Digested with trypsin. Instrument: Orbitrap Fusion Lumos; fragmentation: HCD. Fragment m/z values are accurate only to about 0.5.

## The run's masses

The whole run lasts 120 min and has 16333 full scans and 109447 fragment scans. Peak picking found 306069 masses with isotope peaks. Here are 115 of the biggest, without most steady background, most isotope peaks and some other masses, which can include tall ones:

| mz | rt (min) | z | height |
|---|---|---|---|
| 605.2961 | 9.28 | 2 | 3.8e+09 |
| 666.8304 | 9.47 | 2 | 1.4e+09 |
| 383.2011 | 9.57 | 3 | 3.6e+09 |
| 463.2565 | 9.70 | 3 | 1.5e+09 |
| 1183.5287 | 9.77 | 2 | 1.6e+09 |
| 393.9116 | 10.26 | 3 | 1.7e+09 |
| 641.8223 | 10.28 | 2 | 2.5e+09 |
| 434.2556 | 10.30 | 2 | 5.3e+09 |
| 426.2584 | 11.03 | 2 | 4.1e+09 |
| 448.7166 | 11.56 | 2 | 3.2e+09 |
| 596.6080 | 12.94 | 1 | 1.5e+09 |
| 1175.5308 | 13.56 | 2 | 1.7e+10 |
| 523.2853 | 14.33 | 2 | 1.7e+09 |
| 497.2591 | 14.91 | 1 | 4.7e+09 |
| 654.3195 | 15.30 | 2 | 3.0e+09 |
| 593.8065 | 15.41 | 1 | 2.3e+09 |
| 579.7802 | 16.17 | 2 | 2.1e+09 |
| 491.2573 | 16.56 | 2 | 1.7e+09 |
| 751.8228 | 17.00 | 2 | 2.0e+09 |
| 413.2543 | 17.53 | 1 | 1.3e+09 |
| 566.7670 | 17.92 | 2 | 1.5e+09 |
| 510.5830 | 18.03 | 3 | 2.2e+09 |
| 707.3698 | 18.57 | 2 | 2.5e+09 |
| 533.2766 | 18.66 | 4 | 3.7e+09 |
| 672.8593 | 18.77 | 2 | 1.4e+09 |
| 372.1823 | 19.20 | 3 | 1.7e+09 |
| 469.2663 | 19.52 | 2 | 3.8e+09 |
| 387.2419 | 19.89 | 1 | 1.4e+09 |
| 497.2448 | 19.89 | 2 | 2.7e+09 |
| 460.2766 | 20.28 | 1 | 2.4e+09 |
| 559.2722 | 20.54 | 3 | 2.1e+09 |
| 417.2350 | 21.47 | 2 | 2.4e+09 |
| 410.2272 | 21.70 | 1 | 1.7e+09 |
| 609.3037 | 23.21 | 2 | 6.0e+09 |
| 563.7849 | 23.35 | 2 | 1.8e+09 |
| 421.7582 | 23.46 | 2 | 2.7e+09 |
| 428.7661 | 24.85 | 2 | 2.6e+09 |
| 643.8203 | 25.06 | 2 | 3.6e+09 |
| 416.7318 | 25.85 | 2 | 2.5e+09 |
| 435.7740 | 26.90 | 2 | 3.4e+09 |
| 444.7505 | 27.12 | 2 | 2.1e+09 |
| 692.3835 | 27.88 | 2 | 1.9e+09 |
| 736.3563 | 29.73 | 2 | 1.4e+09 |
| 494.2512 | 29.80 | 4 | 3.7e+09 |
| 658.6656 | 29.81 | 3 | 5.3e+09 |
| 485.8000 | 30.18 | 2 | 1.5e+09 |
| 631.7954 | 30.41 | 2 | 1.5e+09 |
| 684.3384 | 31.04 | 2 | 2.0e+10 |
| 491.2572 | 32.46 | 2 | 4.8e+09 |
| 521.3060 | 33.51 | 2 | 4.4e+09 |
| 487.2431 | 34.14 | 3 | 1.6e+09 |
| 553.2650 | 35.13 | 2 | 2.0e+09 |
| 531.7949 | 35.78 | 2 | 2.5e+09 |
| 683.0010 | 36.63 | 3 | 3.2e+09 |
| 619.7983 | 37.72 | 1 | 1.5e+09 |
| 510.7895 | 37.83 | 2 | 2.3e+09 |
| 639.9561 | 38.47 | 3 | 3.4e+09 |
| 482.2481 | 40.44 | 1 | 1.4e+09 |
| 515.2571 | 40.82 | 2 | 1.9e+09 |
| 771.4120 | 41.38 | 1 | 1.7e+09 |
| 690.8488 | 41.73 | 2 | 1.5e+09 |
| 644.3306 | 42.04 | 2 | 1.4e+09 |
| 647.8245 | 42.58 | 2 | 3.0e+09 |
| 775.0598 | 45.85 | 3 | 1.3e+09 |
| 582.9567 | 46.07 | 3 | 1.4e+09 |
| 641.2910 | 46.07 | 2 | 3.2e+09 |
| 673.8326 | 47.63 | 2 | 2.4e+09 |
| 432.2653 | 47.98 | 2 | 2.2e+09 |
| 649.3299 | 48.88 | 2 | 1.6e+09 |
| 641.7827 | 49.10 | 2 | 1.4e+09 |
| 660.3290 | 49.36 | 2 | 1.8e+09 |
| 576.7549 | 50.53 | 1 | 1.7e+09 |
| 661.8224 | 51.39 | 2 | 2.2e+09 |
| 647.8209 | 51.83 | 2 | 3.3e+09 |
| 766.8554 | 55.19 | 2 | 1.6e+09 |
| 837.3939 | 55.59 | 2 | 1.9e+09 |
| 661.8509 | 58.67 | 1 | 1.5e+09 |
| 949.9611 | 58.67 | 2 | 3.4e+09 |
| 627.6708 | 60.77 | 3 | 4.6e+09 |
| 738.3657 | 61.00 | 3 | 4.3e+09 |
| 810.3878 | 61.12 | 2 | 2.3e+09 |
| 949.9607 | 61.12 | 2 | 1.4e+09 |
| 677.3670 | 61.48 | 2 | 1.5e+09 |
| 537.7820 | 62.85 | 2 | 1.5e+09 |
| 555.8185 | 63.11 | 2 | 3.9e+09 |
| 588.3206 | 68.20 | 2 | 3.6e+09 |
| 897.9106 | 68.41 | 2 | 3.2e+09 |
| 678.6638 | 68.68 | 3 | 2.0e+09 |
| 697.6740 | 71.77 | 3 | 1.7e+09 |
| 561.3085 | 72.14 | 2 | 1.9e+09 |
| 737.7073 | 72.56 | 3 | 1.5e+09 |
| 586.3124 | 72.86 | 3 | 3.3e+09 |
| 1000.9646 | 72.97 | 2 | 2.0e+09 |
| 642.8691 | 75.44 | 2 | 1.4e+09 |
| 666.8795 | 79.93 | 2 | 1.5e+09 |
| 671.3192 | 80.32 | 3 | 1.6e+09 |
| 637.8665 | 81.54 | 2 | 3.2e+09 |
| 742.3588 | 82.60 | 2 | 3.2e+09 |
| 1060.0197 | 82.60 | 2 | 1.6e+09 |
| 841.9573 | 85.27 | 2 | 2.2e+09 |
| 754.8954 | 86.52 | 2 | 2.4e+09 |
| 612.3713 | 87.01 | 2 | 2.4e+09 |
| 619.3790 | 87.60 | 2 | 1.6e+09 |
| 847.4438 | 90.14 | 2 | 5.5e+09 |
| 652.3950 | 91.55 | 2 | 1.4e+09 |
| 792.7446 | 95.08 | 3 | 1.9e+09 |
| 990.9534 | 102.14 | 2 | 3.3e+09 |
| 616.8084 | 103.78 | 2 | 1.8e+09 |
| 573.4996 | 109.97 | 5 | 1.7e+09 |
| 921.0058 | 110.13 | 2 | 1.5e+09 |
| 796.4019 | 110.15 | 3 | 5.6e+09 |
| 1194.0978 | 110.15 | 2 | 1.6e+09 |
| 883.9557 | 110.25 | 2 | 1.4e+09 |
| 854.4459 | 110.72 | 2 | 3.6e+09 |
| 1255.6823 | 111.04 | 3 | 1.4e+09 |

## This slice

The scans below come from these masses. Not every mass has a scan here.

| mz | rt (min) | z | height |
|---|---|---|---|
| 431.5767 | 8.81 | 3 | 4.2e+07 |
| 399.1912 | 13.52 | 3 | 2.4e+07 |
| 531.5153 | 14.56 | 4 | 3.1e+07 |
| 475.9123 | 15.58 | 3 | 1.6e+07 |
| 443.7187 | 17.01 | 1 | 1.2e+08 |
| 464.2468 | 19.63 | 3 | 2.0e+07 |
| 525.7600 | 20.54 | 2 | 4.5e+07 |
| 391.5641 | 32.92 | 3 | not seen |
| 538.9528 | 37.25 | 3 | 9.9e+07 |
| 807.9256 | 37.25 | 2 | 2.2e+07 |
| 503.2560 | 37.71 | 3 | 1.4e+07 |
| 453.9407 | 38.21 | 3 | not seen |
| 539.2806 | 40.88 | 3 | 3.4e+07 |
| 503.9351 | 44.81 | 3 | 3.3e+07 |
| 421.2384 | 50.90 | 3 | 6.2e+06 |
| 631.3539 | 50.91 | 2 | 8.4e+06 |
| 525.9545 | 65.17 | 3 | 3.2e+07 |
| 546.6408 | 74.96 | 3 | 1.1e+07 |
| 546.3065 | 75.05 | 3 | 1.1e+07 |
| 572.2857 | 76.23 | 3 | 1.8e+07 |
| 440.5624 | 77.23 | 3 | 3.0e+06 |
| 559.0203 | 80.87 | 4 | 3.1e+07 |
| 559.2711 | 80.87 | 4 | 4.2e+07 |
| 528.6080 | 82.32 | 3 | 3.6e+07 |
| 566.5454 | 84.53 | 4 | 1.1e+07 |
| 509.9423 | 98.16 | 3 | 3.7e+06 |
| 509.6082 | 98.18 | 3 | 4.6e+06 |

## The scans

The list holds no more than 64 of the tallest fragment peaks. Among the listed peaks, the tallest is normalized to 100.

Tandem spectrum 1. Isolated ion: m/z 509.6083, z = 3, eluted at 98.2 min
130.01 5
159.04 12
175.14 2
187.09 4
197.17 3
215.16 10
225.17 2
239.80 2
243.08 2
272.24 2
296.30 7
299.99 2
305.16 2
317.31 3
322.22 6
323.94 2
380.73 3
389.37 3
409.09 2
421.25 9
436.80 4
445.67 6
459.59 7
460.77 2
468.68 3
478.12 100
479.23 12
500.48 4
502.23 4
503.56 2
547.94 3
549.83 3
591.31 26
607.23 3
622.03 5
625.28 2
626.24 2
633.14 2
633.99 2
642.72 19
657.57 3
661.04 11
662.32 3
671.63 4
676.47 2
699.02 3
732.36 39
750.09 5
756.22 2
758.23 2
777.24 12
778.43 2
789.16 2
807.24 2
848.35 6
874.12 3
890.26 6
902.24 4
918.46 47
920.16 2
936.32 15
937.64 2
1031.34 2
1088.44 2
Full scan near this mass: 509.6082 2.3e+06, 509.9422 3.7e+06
Match: ELADHLAWIGVFR
P(correct): 0.99
Could also be: nothing close
Annotation: y4+ at 478.12 | b8-H2O+ at 918.46 | b7-H2O+ at 732.36 | y5+ at 591.31 | y11++ at 642.72 | b8+ at 936.32 | y6+ at 777.24 | W immonium at 159.04 | y4+ isotope at 479.23 | a2+ or b4++ at 215.16 | y3+ at 421.25 | y2+ at 322.22 | y7+ at 848.35 | b8++ at 468.68 | y6++ at 389.37 | y10++ at 607.23 | y9++ at 549.83 | y1+ at 175.14 | y6+ isotope at 778.43

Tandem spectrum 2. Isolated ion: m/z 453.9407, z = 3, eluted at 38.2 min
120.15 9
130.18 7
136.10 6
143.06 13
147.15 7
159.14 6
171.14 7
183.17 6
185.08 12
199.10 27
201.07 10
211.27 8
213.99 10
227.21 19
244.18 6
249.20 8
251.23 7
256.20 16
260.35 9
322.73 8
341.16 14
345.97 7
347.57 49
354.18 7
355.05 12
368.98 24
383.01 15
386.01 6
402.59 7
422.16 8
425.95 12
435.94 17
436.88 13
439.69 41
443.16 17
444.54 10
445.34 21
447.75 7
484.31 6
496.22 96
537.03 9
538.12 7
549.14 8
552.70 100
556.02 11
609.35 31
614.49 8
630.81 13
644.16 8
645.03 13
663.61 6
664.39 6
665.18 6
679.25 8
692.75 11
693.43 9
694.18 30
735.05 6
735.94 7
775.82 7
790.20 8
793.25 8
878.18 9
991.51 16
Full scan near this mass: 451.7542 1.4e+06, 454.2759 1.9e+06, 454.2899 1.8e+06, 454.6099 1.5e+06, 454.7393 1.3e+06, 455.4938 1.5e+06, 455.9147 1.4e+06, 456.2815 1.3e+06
Match: AIALGVPEVKAYK at M+1
P(correct): 0.40
Could also be: something else 0.60
Annotation: y10++ at 552.70 | y9++ at 496.22 | b4+ or y6++ at 368.98 | b3+ at 256.20 | a4+ at 341.16 | b2+ at 185.08 | b9++ or b5+ at 425.95 | y12++ at 644.16 | precursor-H2O+++ at 447.75 | y1+ at 147.15 | Y immonium at 136.10

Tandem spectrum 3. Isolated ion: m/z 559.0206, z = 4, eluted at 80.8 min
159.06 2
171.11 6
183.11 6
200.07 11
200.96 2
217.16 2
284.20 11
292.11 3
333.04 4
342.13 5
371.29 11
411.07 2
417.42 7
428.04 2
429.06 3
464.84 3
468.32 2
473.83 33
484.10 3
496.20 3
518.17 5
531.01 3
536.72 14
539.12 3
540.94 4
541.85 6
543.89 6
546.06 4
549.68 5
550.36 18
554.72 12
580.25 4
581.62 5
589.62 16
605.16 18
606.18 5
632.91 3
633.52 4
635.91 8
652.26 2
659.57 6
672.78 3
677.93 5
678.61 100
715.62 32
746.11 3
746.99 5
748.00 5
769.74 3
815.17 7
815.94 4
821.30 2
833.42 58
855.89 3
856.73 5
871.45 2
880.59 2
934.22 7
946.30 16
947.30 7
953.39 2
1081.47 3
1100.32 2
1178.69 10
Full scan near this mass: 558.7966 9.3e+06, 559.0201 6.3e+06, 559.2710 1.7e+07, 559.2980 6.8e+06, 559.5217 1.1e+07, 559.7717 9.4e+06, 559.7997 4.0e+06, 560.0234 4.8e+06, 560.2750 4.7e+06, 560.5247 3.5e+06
Match: AQGAYIHNLSPFWDHYWK
P(correct): 0.99
Could also be: nothing close
Annotation: y16+++ at 678.61 | y17-H2O+++ at 715.62 | y8++ at 589.62 | precursor-H2O++++ at 554.72 | b7++ at 371.29 | b2+ at 200.07 | y8+ at 1178.69 | y14+++ at 635.91 | b2-NH3+ at 183.11 | y11++ at 746.99 | y2+ at 333.04 | y3+ at 496.20 | y14++ at 953.39 | W immonium at 159.06

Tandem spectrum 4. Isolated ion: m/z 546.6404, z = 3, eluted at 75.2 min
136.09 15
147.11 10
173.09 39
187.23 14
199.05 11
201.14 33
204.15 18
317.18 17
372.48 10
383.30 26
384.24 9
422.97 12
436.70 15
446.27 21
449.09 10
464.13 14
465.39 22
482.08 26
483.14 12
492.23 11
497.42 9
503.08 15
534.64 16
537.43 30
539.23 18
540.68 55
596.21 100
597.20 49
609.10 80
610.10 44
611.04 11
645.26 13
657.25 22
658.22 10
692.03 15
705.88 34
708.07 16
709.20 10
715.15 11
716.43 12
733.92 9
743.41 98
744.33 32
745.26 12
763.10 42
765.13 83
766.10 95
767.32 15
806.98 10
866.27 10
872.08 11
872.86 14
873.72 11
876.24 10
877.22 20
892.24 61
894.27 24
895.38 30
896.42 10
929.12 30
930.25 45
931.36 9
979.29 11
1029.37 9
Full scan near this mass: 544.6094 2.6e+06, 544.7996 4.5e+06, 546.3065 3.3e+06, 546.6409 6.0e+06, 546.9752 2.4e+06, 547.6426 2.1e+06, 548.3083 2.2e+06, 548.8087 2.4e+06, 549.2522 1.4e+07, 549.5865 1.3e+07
Match: RLIVGGFEGVYEIGK at M+1
P(correct): 0.99
Could also be: nothing close
Annotation: b6+ or b11++ at 596.21 | b7+ at 743.41 | y7+ at 765.13 | y5+ at 609.10 | b7+ isotope at 744.33 | b4+ at 482.08 | y7++ or b3+ at 383.30 | y8+ at 894.27 | b9++ at 465.39 | y4+ at 446.27 | y2+ at 204.15 | b5+ at 539.23 | y3+ at 317.18 | b8++ at 436.70 | b4-H2O+ at 464.13 | y1+ at 147.11 | b7++ at 372.48

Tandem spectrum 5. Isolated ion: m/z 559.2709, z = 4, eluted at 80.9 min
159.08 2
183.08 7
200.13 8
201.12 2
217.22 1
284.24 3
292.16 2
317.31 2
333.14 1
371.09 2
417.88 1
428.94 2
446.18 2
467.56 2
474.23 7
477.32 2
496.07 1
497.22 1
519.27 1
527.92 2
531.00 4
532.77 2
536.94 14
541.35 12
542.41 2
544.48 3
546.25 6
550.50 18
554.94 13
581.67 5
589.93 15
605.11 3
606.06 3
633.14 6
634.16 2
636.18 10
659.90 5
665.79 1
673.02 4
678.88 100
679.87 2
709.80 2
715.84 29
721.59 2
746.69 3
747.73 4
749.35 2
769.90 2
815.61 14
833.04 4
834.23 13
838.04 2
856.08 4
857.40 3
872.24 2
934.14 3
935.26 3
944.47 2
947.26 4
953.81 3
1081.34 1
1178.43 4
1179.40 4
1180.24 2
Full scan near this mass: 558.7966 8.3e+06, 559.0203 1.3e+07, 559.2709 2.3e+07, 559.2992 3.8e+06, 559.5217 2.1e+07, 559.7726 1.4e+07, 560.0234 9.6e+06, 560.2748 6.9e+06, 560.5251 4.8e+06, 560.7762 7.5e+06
Match: AQGAYIHNLSPFWDHYWK at M+1
P(correct): 0.99
Could also be: nothing close
Annotation: y16+++ at 678.88 | y8++ at 589.93 | y12++ at 815.61 | y7++ at 541.35 | y14+++ at 636.18 | b2+ at 200.13 | b5-NH3+ at 474.23 | b2-NH3+ at 183.08 | y13+++ at 581.67 | y8+ at 1178.43 | y11++ at 746.69 | y6+ at 934.14 | b7++ at 371.09 | y14-H2O++ at 944.47

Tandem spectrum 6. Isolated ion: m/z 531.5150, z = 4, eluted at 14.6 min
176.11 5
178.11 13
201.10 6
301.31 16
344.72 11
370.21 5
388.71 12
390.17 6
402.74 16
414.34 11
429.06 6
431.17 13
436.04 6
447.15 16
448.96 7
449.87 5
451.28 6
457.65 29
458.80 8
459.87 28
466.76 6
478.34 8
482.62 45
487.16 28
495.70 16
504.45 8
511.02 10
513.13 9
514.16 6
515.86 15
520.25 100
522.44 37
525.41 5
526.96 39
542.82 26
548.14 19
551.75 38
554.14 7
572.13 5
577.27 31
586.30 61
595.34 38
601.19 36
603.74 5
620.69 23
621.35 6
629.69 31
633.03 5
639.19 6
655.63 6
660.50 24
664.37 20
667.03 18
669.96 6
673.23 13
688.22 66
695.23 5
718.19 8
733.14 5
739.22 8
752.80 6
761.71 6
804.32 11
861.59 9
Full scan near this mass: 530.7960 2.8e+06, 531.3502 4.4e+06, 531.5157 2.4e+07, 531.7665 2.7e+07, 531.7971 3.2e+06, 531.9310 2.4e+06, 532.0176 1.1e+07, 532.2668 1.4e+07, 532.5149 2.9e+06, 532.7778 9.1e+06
Match: RVLGQLHGGPSSC[Nethylmaleimide]SATGTNR
P(correct): 0.99
Could also be: nothing close
Annotation: b12-H2O++ at 586.30 | precursor-H2O++++ at 526.96 | b11++ at 551.75 | b12++ at 595.34 | b9++ at 459.87 | b11-H2O++ at 542.82 | y13++ at 660.50 | y5+ at 548.14 | y4+ at 447.15 | b7++ at 402.74 | b8++ at 431.17 | b7+ at 804.32 | y9++ at 511.02 | b8+ at 861.59 | b5+ at 554.14 | b14++ at 752.80 | y4-H2O+ at 429.06 | y3+ at 390.17

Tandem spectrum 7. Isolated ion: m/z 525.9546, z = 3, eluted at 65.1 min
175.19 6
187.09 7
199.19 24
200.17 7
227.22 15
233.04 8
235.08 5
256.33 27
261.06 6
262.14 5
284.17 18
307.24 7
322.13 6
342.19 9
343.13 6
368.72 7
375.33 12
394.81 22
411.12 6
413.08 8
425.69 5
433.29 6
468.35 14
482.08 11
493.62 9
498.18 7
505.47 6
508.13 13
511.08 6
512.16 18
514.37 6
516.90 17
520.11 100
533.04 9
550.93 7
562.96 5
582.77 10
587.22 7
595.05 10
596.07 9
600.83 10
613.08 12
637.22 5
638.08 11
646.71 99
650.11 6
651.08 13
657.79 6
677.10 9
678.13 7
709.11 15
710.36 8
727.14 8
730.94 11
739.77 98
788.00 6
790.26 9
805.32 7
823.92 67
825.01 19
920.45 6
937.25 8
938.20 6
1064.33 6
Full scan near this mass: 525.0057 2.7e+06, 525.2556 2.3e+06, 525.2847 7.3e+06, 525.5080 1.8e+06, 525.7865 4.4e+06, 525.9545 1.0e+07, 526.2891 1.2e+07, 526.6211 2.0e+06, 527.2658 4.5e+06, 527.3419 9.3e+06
Match: PWQRPALNTHLSR
P(correct): 0.99
Could also be: nothing close
Annotation: precursor-H2O+++ at 520.11 | y11++ at 646.71 | y12++ at 739.77 | b2+ at 284.17 | y4+ at 512.16 | y3+ at 375.33 | y5+ at 613.08 | y12-H2O++ at 730.94 | b8++ at 482.08 | y10++ at 582.77 | y12+++ at 493.62 | b9++ at 533.04 | y5++ at 307.24 | b6++ at 368.72 | b11++ at 657.79 | y1+ at 175.19 | b9+ at 1064.33

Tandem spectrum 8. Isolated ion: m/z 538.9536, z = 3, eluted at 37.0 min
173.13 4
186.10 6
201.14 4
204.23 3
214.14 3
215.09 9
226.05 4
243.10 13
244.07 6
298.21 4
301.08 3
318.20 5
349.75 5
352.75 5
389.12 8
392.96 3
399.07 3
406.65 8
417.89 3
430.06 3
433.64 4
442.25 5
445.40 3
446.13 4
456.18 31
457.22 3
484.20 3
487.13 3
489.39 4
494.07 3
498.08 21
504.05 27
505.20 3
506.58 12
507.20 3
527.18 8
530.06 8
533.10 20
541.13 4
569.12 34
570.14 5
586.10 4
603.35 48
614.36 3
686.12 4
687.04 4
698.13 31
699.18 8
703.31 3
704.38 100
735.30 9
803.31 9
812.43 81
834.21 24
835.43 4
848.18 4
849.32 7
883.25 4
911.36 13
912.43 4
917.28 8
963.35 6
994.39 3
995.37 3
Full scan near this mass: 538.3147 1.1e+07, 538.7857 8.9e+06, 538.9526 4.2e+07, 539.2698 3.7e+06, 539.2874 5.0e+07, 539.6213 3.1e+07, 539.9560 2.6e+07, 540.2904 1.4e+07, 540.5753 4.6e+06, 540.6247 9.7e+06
Match: RDALLENVTVDANGK
P(correct): 0.99
Could also be: nothing close
Annotation: y7+ at 704.38 | b7+ at 812.43 | y6+ at 603.35 | b5+ at 569.12 | b4+ or b8++ at 456.18 | b6+ at 698.13 | y5+ at 504.05 | b9-H2O++ or b9-NH3++ at 498.08 | precursor-H2O+++ at 533.10 | b8+ at 911.36 | b9++ at 506.58 | y8+ at 803.31 | b14++ at 735.30 | y9+ at 917.28 | b7++ at 406.65 | y4+ at 389.12 | b6+ isotope at 699.18 | b5+ isotope at 570.14 | y3+ at 318.20 | y7++ at 352.75 | b8+ isotope at 912.43 | y3-NH3+ at 301.08 | y5-NH3+ at 487.13 | y5+ isotope at 505.20

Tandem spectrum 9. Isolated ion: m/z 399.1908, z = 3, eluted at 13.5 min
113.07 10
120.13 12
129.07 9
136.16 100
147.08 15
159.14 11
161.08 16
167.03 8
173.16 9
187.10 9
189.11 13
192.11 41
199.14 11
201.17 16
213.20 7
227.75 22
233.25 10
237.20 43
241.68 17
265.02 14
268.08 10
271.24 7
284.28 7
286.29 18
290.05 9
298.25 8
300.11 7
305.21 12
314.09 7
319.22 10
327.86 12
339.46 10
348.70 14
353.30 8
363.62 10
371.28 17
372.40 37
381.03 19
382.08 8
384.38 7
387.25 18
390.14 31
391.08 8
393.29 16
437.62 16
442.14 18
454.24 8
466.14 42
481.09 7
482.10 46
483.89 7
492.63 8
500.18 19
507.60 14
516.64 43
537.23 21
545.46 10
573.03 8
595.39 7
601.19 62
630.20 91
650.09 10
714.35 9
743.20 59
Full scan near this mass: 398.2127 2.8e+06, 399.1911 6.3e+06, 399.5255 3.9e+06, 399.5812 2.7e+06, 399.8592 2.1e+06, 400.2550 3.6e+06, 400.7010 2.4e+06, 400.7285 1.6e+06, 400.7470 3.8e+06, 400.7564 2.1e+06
Match: YTGMLGMHGTK
P(correct): 0.99
Could also be: nothing close
Annotation: Y immonium at 136.16 | y6+ at 630.20 | y7+ at 743.20 | y10++ at 516.64 | a2+ at 237.20 | y9++ at 466.14 | y5+++ at 192.11 | y7++ at 372.40 | y4+ at 442.14 | precursor-H2O+++ at 393.29 | y1+ at 147.08 | b2+ at 265.02 | y3+ at 305.21 | y1-H2O+ at 129.07 | y5+ at 573.03

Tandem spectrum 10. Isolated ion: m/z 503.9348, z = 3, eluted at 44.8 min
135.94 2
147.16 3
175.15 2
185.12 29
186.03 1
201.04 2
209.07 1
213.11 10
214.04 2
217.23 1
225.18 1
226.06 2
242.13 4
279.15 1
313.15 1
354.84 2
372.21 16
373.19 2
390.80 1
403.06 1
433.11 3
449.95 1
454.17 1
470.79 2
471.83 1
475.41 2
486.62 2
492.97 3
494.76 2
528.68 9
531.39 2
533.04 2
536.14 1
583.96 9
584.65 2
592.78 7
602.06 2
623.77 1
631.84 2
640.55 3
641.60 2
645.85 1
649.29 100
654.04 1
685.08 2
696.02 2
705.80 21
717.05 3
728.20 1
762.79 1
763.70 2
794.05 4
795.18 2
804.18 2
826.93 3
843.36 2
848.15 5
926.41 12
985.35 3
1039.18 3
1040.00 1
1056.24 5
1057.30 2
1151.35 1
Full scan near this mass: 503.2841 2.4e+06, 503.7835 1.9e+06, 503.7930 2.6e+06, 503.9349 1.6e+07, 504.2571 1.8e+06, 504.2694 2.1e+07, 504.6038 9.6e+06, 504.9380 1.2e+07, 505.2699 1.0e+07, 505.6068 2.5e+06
Match: VILQAHMDMVPQK
P(correct): 0.99
Could also be: nothing close
Annotation: y11++ at 649.29 | a2+ at 185.12 | y12++ at 705.80 | y3+ at 372.21 | b2+ at 213.11 | y9++ at 528.68 | y10++ at 592.78 | y9+ at 1056.24 | y7+ at 848.15 | y8++ at 492.97 | y8+ at 985.35 | y6+ at 717.05 | y11+++ at 433.11 | y1+ at 147.16 | y3+ isotope at 373.19 | y5+ at 602.06 | y9+ isotope at 1057.30

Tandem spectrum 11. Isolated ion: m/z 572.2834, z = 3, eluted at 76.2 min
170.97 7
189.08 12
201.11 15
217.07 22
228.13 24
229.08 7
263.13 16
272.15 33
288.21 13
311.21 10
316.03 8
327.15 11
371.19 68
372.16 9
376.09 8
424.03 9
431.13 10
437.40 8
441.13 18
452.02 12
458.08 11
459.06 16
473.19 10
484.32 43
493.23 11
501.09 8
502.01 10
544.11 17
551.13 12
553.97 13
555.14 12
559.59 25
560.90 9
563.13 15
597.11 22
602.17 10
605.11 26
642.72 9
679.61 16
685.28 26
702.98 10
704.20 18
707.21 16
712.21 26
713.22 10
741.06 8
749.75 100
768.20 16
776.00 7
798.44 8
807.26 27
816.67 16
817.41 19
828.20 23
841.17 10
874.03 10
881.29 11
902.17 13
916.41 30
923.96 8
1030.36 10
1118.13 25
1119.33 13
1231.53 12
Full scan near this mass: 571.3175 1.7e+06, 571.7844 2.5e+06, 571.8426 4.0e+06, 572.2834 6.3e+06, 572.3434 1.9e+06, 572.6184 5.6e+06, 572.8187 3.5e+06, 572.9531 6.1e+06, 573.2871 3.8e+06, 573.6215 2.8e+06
Match: TDEGREWEDILPVR
P(correct): 0.99
Could also be: nothing close
Annotation: y12++ at 749.75 | y3+ at 371.19 | y4+ at 484.32 | y13++ at 807.26 | y6+ or b12-H2O++ at 712.21 | y11++ at 685.28 | b9++ at 559.59 | b2+ at 217.07 | b10+ at 1231.53 | a2+ at 189.08 | b8-H2O++ at 493.23 | y3+ isotope at 372.16 | y12-H2O++ at 741.06

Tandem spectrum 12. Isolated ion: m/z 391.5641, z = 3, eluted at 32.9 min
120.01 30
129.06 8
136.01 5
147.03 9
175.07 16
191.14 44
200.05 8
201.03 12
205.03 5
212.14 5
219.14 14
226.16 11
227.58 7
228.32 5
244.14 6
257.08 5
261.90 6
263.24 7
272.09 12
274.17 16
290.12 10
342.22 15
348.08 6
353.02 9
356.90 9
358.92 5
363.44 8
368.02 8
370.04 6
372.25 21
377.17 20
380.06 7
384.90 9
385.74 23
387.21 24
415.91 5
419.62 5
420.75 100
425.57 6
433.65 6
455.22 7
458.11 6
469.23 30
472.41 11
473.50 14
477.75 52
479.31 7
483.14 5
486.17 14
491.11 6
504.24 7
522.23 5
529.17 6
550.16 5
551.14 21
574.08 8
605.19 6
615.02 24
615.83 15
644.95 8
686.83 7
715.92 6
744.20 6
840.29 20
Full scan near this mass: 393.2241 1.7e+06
Match: AFNPKEVLVR
P(correct): 0.99
Could also be: nothing close
Annotation: y7++ at 420.75 | y8++ at 477.75 | a2+ at 191.14 | F immonium at 120.01 | y3+ at 387.21 | precursor-H2O+++ at 385.74 | y9++ at 551.14 | y6++ at 372.25 | y7+ at 840.29 | y1+ at 175.07 | y2+ at 274.17 | y4+ at 486.17 | b2+ at 219.14 | b2-H2O+ at 201.03 | b7-H2O++ at 384.90 | y2-NH3+ at 257.08

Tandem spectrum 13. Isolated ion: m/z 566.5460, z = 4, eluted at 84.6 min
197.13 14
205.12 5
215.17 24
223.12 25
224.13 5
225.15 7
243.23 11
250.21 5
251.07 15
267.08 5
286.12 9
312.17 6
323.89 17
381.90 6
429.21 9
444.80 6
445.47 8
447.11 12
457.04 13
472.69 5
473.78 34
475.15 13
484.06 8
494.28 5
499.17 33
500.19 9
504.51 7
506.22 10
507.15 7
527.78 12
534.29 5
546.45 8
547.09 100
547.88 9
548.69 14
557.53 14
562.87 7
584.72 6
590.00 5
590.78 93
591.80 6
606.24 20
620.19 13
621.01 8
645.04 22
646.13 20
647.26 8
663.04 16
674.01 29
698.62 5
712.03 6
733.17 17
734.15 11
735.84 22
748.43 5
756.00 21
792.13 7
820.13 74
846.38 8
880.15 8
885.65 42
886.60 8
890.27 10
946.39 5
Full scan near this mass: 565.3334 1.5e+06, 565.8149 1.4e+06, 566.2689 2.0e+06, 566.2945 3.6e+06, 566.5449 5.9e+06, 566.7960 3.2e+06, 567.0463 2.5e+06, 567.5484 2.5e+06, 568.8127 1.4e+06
Match: ELSYMGASVLHEDAIFPVRK at M+1
P(correct): 0.99
Could also be: nothing close
Annotation: y15+++ at 547.09 | y16+++ at 590.78 | y15++ at 820.13 | y16++ at 885.65 | y8++ at 473.78 | y4+ at 499.17 | a2+ at 215.17 | y13++ at 756.00 | b5-H2O+ or y10++ at 606.24 | y5++ at 323.89 | y11++ at 663.04 | b4-H2O+ at 475.15 | b2+ at 243.23 | y4+ isotope at 500.19 | y2-NH3+ at 286.12 | b2-H2O+ at 225.15 | b3-H2O+ at 312.17 | y4++ at 250.21

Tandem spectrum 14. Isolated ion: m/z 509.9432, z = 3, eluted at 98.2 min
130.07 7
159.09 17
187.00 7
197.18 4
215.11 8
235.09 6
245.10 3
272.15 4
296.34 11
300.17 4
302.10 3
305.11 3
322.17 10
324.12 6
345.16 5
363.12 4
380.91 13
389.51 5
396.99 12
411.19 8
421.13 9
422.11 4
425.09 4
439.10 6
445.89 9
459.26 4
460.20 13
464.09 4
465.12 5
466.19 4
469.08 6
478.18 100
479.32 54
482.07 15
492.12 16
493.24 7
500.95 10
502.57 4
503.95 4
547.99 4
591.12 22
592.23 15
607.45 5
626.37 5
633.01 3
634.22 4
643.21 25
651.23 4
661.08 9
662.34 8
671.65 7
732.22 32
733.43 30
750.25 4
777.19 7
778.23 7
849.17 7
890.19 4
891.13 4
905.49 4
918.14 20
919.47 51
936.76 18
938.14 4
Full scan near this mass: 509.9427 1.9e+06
Match: ELADHLAWIGVFR at M+1
P(correct): 0.99
Could also be: nothing close
Annotation: y4+ at 478.18 | b7-H2O+ at 732.22 | y11++ at 643.21 | y5+ at 591.12 | W immonium at 159.09 | y5++ at 296.34 | y2+ at 322.17 | y3+ at 421.13 | b4-H2O+ at 411.19 | y10++ at 607.45 | b7+ at 750.25 | y2-NH3+ at 305.11

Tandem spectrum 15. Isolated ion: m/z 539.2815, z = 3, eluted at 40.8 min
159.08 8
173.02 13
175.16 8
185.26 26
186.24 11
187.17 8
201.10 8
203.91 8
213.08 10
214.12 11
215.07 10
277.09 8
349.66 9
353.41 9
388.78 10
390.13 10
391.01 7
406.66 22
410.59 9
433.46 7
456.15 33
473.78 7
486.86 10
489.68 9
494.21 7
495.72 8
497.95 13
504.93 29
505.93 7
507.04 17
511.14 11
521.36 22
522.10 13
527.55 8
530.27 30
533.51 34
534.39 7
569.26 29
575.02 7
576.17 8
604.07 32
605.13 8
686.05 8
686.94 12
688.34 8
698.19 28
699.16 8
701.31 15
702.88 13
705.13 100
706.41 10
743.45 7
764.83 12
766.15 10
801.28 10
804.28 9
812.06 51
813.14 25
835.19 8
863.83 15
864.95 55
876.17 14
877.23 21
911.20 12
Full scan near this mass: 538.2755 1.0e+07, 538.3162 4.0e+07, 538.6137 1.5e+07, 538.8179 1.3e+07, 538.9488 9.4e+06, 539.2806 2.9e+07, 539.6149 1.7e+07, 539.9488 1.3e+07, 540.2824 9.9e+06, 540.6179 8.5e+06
Against scan 8, the neutral mass is about 0.98 Da heavier. The peaks in common include that scan's b5+, b6+, b7+, b7++, b8+ and b9++.
Match: RDALLENVTVDAN[Deamidated]GK
P(correct): 0.95
Could also be: nothing close
Annotation: y7+ at 705.13 | b7+ at 812.06 | precursor-H2O+++ at 533.51 | b4+ or b8++ at 456.15 | y6+ at 604.07 | b5+ at 569.26 | y5+ at 504.93 | b6+ at 698.19 | b7+ isotope at 813.14 | b7++ at 406.66 | b9++ at 507.04 | b8+ at 911.20 | y4+ at 390.13 | y7++ at 353.41 | b6++ at 349.66 | y8+ at 804.28 | b6+ isotope at 699.16 | y2+ at 203.91 | y6+ isotope at 605.13 | y5+ isotope at 505.93

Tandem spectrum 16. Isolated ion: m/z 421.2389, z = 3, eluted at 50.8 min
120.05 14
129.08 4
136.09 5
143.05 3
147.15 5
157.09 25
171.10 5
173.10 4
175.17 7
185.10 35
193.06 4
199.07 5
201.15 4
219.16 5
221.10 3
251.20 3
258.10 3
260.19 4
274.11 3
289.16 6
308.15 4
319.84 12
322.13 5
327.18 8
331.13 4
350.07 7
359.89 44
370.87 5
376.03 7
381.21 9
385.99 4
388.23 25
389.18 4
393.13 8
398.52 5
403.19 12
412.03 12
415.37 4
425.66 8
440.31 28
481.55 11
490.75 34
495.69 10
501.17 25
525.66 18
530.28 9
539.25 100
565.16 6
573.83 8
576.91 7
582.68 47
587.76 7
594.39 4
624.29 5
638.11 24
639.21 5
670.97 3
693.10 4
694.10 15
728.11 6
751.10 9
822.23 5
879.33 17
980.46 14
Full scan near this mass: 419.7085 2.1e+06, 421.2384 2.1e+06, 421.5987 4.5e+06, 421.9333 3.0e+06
Match: PSPTGALHIGGVR
P(correct): 0.99
Could also be: nothing close
Annotation: y11++ at 539.25 | y12++ at 582.68 | y11+++ at 359.89 | b2+ at 185.10 | y10++ at 490.75 | y9++ at 440.31 | y1-H2O+ or a2+ at 157.09 | y4+ at 388.23 | y5+ at 501.17 | y6+ at 638.11 | y9+ at 879.33 | y10+ at 980.46 | y6++ at 319.84 | y8++ or a5+ at 412.03 | y11-H2O++ at 530.28 | y7+ at 751.10 | b8++ at 381.21 | y12-H2O++ at 573.83 | y7++ at 376.03 | y1+ at 175.17 | b7+ at 624.29 | y8+ at 822.23 | y6+ isotope at 639.21 | y3+ at 331.13 | y4+ isotope at 389.18 | y2+ at 274.11

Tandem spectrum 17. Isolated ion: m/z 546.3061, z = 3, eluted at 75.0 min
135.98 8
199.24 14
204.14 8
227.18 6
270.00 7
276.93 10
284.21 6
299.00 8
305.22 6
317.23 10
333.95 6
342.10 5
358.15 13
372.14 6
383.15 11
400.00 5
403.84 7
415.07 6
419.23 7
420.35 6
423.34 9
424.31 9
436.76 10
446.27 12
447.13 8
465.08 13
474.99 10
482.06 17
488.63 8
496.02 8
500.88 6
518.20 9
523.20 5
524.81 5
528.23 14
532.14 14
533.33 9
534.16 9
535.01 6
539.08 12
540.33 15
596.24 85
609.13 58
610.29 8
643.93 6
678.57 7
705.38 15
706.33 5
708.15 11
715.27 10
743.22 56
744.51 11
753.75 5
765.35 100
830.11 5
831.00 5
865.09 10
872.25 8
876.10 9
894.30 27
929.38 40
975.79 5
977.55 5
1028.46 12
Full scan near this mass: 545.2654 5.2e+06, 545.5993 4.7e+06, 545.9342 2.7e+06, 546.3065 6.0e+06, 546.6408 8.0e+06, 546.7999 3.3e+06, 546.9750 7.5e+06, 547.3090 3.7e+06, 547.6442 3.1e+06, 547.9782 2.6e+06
Match: RLIVGGFEGVYEIGK
P(correct): 0.99
Could also be: nothing close
Annotation: y7+ at 765.35 | b6+ or b11++ at 596.24 | y5+ at 609.13 | b7+ at 743.22 | b9+ at 929.38 | y8+ at 894.30 | b4+ at 482.06 | precursor-H2O+++ at 540.33 | b9++ or b4-NH3+ at 465.08 | b5+ at 539.08 | b10+ at 1028.46 | y4+ at 446.27 | y6+ at 708.15 | b3+ or y7++ at 383.15 | y3+ at 317.23 | b8++ at 436.76 | Y immonium at 135.98 | b8+ at 872.25 | y3-H2O+ or b6++ at 299.00 | y5+ isotope at 610.29 | y2+ at 204.14 | y5++ at 305.22 | b7++ at 372.14

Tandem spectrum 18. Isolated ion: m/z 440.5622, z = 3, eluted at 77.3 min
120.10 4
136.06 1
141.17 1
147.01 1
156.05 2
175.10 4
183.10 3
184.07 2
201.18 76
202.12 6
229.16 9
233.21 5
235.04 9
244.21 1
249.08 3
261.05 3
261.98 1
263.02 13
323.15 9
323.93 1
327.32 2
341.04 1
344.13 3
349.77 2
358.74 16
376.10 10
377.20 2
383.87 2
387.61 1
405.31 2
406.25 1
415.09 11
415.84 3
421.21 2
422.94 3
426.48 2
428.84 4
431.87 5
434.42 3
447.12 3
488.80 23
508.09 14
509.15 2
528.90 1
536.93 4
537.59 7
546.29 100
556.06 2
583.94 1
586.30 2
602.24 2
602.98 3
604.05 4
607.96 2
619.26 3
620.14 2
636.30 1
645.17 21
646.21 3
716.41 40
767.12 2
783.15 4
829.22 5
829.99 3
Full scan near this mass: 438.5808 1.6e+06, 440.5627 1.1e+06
Match: DIDFIAHSFVR
P(correct): 0.99
Could also be: nothing close
Annotation: y9++ at 546.29 | a2+ at 201.18 | y6+ at 716.41 | y8++ at 488.80 | y5+ at 645.17 | y6++ at 358.74 | y4+ at 508.09 | y7++ at 415.09 | y5++ at 323.15 | b2+ at 229.16 | y7+ at 829.22 | b5+ at 604.05 | y1+ at 175.10 | F immonium at 120.10 | b3+ at 344.13 | y5+ isotope at 646.21 | y4+ isotope at 509.15 | y3+ at 421.21

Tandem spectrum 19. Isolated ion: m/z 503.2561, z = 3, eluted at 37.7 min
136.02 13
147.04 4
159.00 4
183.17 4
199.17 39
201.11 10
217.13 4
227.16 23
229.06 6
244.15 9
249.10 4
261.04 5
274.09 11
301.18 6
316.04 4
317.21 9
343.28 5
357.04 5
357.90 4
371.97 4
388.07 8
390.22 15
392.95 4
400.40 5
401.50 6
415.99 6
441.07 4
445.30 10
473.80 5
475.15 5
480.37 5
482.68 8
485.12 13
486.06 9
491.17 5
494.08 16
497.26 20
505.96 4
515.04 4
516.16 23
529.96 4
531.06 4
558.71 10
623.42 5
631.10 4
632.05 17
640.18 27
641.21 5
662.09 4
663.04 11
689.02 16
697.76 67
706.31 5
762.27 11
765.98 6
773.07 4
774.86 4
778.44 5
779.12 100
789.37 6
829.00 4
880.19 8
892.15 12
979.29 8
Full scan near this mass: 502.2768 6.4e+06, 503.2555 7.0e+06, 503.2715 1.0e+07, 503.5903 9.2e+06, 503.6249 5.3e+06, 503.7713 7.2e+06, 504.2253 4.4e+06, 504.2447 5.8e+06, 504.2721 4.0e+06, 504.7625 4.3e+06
Match: LDYHVNSYAQGLK
P(correct): 0.98
Could also be: nothing close
Annotation: y12++ at 697.76 | y11++ at 640.18 | y5+ at 516.16 | Y immonium at 136.02 | y4+ at 445.30 | y10++ at 558.71 | a2+ at 201.11 | y3+ at 317.21 | y8+ at 880.19 | y9+ at 979.29 | b2+ at 229.06 | y1+ at 147.04

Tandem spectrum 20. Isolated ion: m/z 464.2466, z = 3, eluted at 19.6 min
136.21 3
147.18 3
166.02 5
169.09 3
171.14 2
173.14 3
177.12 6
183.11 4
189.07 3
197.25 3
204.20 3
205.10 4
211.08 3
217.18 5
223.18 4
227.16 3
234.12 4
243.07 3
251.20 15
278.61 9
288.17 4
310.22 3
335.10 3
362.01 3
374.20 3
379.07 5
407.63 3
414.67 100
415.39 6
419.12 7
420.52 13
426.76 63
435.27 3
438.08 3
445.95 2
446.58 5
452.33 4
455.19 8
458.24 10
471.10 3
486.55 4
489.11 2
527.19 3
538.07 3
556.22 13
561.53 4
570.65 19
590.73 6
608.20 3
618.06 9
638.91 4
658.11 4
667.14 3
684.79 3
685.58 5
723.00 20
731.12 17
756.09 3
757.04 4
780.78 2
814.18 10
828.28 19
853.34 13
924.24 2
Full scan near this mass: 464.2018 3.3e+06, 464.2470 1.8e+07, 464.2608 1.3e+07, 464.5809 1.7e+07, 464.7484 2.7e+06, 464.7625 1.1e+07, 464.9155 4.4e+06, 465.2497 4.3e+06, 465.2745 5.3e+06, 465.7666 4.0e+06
Match: IHSEAPSIHMIR
P(correct): 0.99
Could also be: nothing close
Annotation: y11+++ at 426.76 | y10++ at 570.65 | b2+ at 251.20 | y7+ at 853.34 | y4+ at 556.22 | precursor-H2O+++ at 458.24 | y4++ at 278.61 | y3+ at 419.12 | y2+ at 288.17 | y9++ at 527.19

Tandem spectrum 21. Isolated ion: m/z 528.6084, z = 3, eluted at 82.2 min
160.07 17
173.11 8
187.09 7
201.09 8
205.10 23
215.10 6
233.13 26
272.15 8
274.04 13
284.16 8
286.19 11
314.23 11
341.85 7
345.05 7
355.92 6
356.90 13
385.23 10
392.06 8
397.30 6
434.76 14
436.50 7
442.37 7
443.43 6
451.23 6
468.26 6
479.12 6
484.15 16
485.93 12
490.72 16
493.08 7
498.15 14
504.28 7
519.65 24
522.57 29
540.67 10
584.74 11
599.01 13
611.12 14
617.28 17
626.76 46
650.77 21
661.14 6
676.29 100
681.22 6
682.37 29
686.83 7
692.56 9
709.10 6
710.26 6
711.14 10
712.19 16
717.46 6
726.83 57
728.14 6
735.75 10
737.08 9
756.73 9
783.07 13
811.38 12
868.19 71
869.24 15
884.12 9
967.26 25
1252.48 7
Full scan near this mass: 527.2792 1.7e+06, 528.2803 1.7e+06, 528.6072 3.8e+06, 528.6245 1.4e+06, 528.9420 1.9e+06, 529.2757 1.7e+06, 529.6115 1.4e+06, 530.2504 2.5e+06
Match: MTVGDIVGEAIDVHK
P(correct): 0.99
Could also be: nothing close
Annotation: y13++ at 676.29 | y8+ at 868.19 | y14++ at 726.83 | y12++ at 626.76 | y6+ at 682.37 | precursor-H2O+++ at 522.57 | b2+ at 233.13 | y9+ at 967.26 | a2+ at 205.10 | b13++ at 650.77 | b6+ at 617.28 | y9++ at 484.15 | y8+ isotope at 869.24 | y4+ at 498.15 | y8++ at 434.76 | y5+ at 611.12 | y7+ at 811.38 | b3-H2O+ at 314.23 | y10++ at 540.67 | y2+ at 284.16 | b5+ at 504.28 | y12+ at 1252.48 | y6++ at 341.85 | b2-H2O+ at 215.10 | b14-H2O++ at 710.26 | y7-H2O++ at 397.30

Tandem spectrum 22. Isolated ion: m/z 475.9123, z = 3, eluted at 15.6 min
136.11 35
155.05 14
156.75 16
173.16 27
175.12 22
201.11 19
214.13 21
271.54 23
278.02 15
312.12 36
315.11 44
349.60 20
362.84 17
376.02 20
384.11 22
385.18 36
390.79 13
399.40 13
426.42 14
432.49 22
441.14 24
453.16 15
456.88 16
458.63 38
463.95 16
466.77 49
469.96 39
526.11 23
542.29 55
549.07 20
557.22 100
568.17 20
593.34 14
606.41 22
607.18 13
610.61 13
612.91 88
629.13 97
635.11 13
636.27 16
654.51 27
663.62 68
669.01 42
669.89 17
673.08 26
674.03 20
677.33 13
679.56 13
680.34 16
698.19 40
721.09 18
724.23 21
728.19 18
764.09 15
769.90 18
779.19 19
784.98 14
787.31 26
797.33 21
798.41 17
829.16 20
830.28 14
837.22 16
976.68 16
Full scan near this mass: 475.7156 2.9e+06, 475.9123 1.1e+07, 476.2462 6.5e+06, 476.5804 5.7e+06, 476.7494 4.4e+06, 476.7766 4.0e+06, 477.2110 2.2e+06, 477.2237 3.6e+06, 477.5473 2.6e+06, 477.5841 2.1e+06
Match: VNVHFTVSTEHR
P(correct): 0.99
Could also be: nothing close
Annotation: y9++ at 557.22 | y5+ at 629.13 | y11++ at 663.62 | y4+ at 542.29 | y5++ at 315.11 | b6+ at 698.19 | precursor-H2O+++ at 469.96 | y2+ at 312.12 | y3+ at 441.14 | y1+ at 175.12 | b7+ at 797.33 | b2+ at 214.13 | y7+ at 829.16 | b6++ at 349.60 | y6+ at 728.19 | y7+ isotope at 830.28 | b7++ at 399.40

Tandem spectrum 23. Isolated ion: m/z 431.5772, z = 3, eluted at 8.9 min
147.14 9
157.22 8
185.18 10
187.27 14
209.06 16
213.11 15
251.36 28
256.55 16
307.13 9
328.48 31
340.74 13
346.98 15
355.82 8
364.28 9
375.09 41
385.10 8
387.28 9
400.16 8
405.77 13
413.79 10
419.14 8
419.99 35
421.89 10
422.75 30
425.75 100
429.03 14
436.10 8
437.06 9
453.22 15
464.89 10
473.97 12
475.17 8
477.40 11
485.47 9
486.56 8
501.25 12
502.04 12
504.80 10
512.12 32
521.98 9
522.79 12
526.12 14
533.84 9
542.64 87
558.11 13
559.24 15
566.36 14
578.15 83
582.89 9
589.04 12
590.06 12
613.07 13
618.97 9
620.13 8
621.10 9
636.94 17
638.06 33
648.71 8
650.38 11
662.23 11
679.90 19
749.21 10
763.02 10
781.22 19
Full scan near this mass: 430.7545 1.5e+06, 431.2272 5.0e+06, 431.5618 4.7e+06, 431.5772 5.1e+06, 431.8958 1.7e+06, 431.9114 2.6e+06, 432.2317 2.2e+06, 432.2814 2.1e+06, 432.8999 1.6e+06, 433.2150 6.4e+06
Compared with scan 7, the neutral mass is about 283.13 Da lighter. The peaks in common include scan 7's y3+, y4+, y5+, y5++ and y10++. Shifted by that mass, divided by the ion's charge: that scan's b8++ to 340.74 (b6++ here), b9+ to 781.22 (b7+ here), y11++ to 504.80 (y9++ here).
Match: QRPALNTHLSR
P(correct): 0.99
Could also be: nothing close
Annotation: precursor-H2O+++ at 425.75 | y3+ at 375.09 | y4+ at 512.12 | b7+ at 781.22 | b4+ at 453.22 | b6++ at 340.74 | y5+ at 613.07 | y9++ at 504.80 | y6++ at 364.28 | y5++ at 307.13 | y10++ at 582.89 | b4-NH3+ at 436.10

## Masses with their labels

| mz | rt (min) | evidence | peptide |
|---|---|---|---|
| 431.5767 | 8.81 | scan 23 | QRPALNTHLSR |
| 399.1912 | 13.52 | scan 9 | YTGMLGMHGTK |
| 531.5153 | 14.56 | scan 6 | RVLGQLHGGPSSC[Nethylmaleimide]SATGTNR |
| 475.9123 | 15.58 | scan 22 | VNVHFTVSTEHR |
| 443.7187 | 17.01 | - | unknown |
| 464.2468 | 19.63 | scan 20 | IHSEAPSIHMIR |
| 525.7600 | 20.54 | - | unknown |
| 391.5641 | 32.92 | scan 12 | AFNPKEVLVR |
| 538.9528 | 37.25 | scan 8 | RDALLENVTVDANGK |
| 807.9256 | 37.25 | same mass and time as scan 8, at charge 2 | RDALLENVTVDANGK |
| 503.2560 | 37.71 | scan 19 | LDYHVNSYAQGLK |
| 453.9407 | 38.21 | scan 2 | AIALGVPEVKAYK at M+1 (only a guess) |
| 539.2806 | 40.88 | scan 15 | RDALLENVTVDAN[Deamidated]GK |
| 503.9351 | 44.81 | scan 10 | VILQAHMDMVPQK |
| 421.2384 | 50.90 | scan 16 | PSPTGALHIGGVR |
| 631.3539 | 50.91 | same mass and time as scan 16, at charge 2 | PSPTGALHIGGVR |
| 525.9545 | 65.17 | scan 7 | PWQRPALNTHLSR |
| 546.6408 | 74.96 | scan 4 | RLIVGGFEGVYEIGK at M+1 |
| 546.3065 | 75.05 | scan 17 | RLIVGGFEGVYEIGK |
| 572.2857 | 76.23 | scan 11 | TDEGREWEDILPVR |
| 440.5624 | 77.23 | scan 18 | DIDFIAHSFVR |
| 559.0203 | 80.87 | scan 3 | AQGAYIHNLSPFWDHYWK |
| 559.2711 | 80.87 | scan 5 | AQGAYIHNLSPFWDHYWK at M+1 |
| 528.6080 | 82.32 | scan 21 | MTVGDIVGEAIDVHK |
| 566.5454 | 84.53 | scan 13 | ELSYMGASVLHEDAIFPVRK at M+1 |
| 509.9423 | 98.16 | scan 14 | ELADHLAWIGVFR at M+1 |
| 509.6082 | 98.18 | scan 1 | ELADHLAWIGVFR |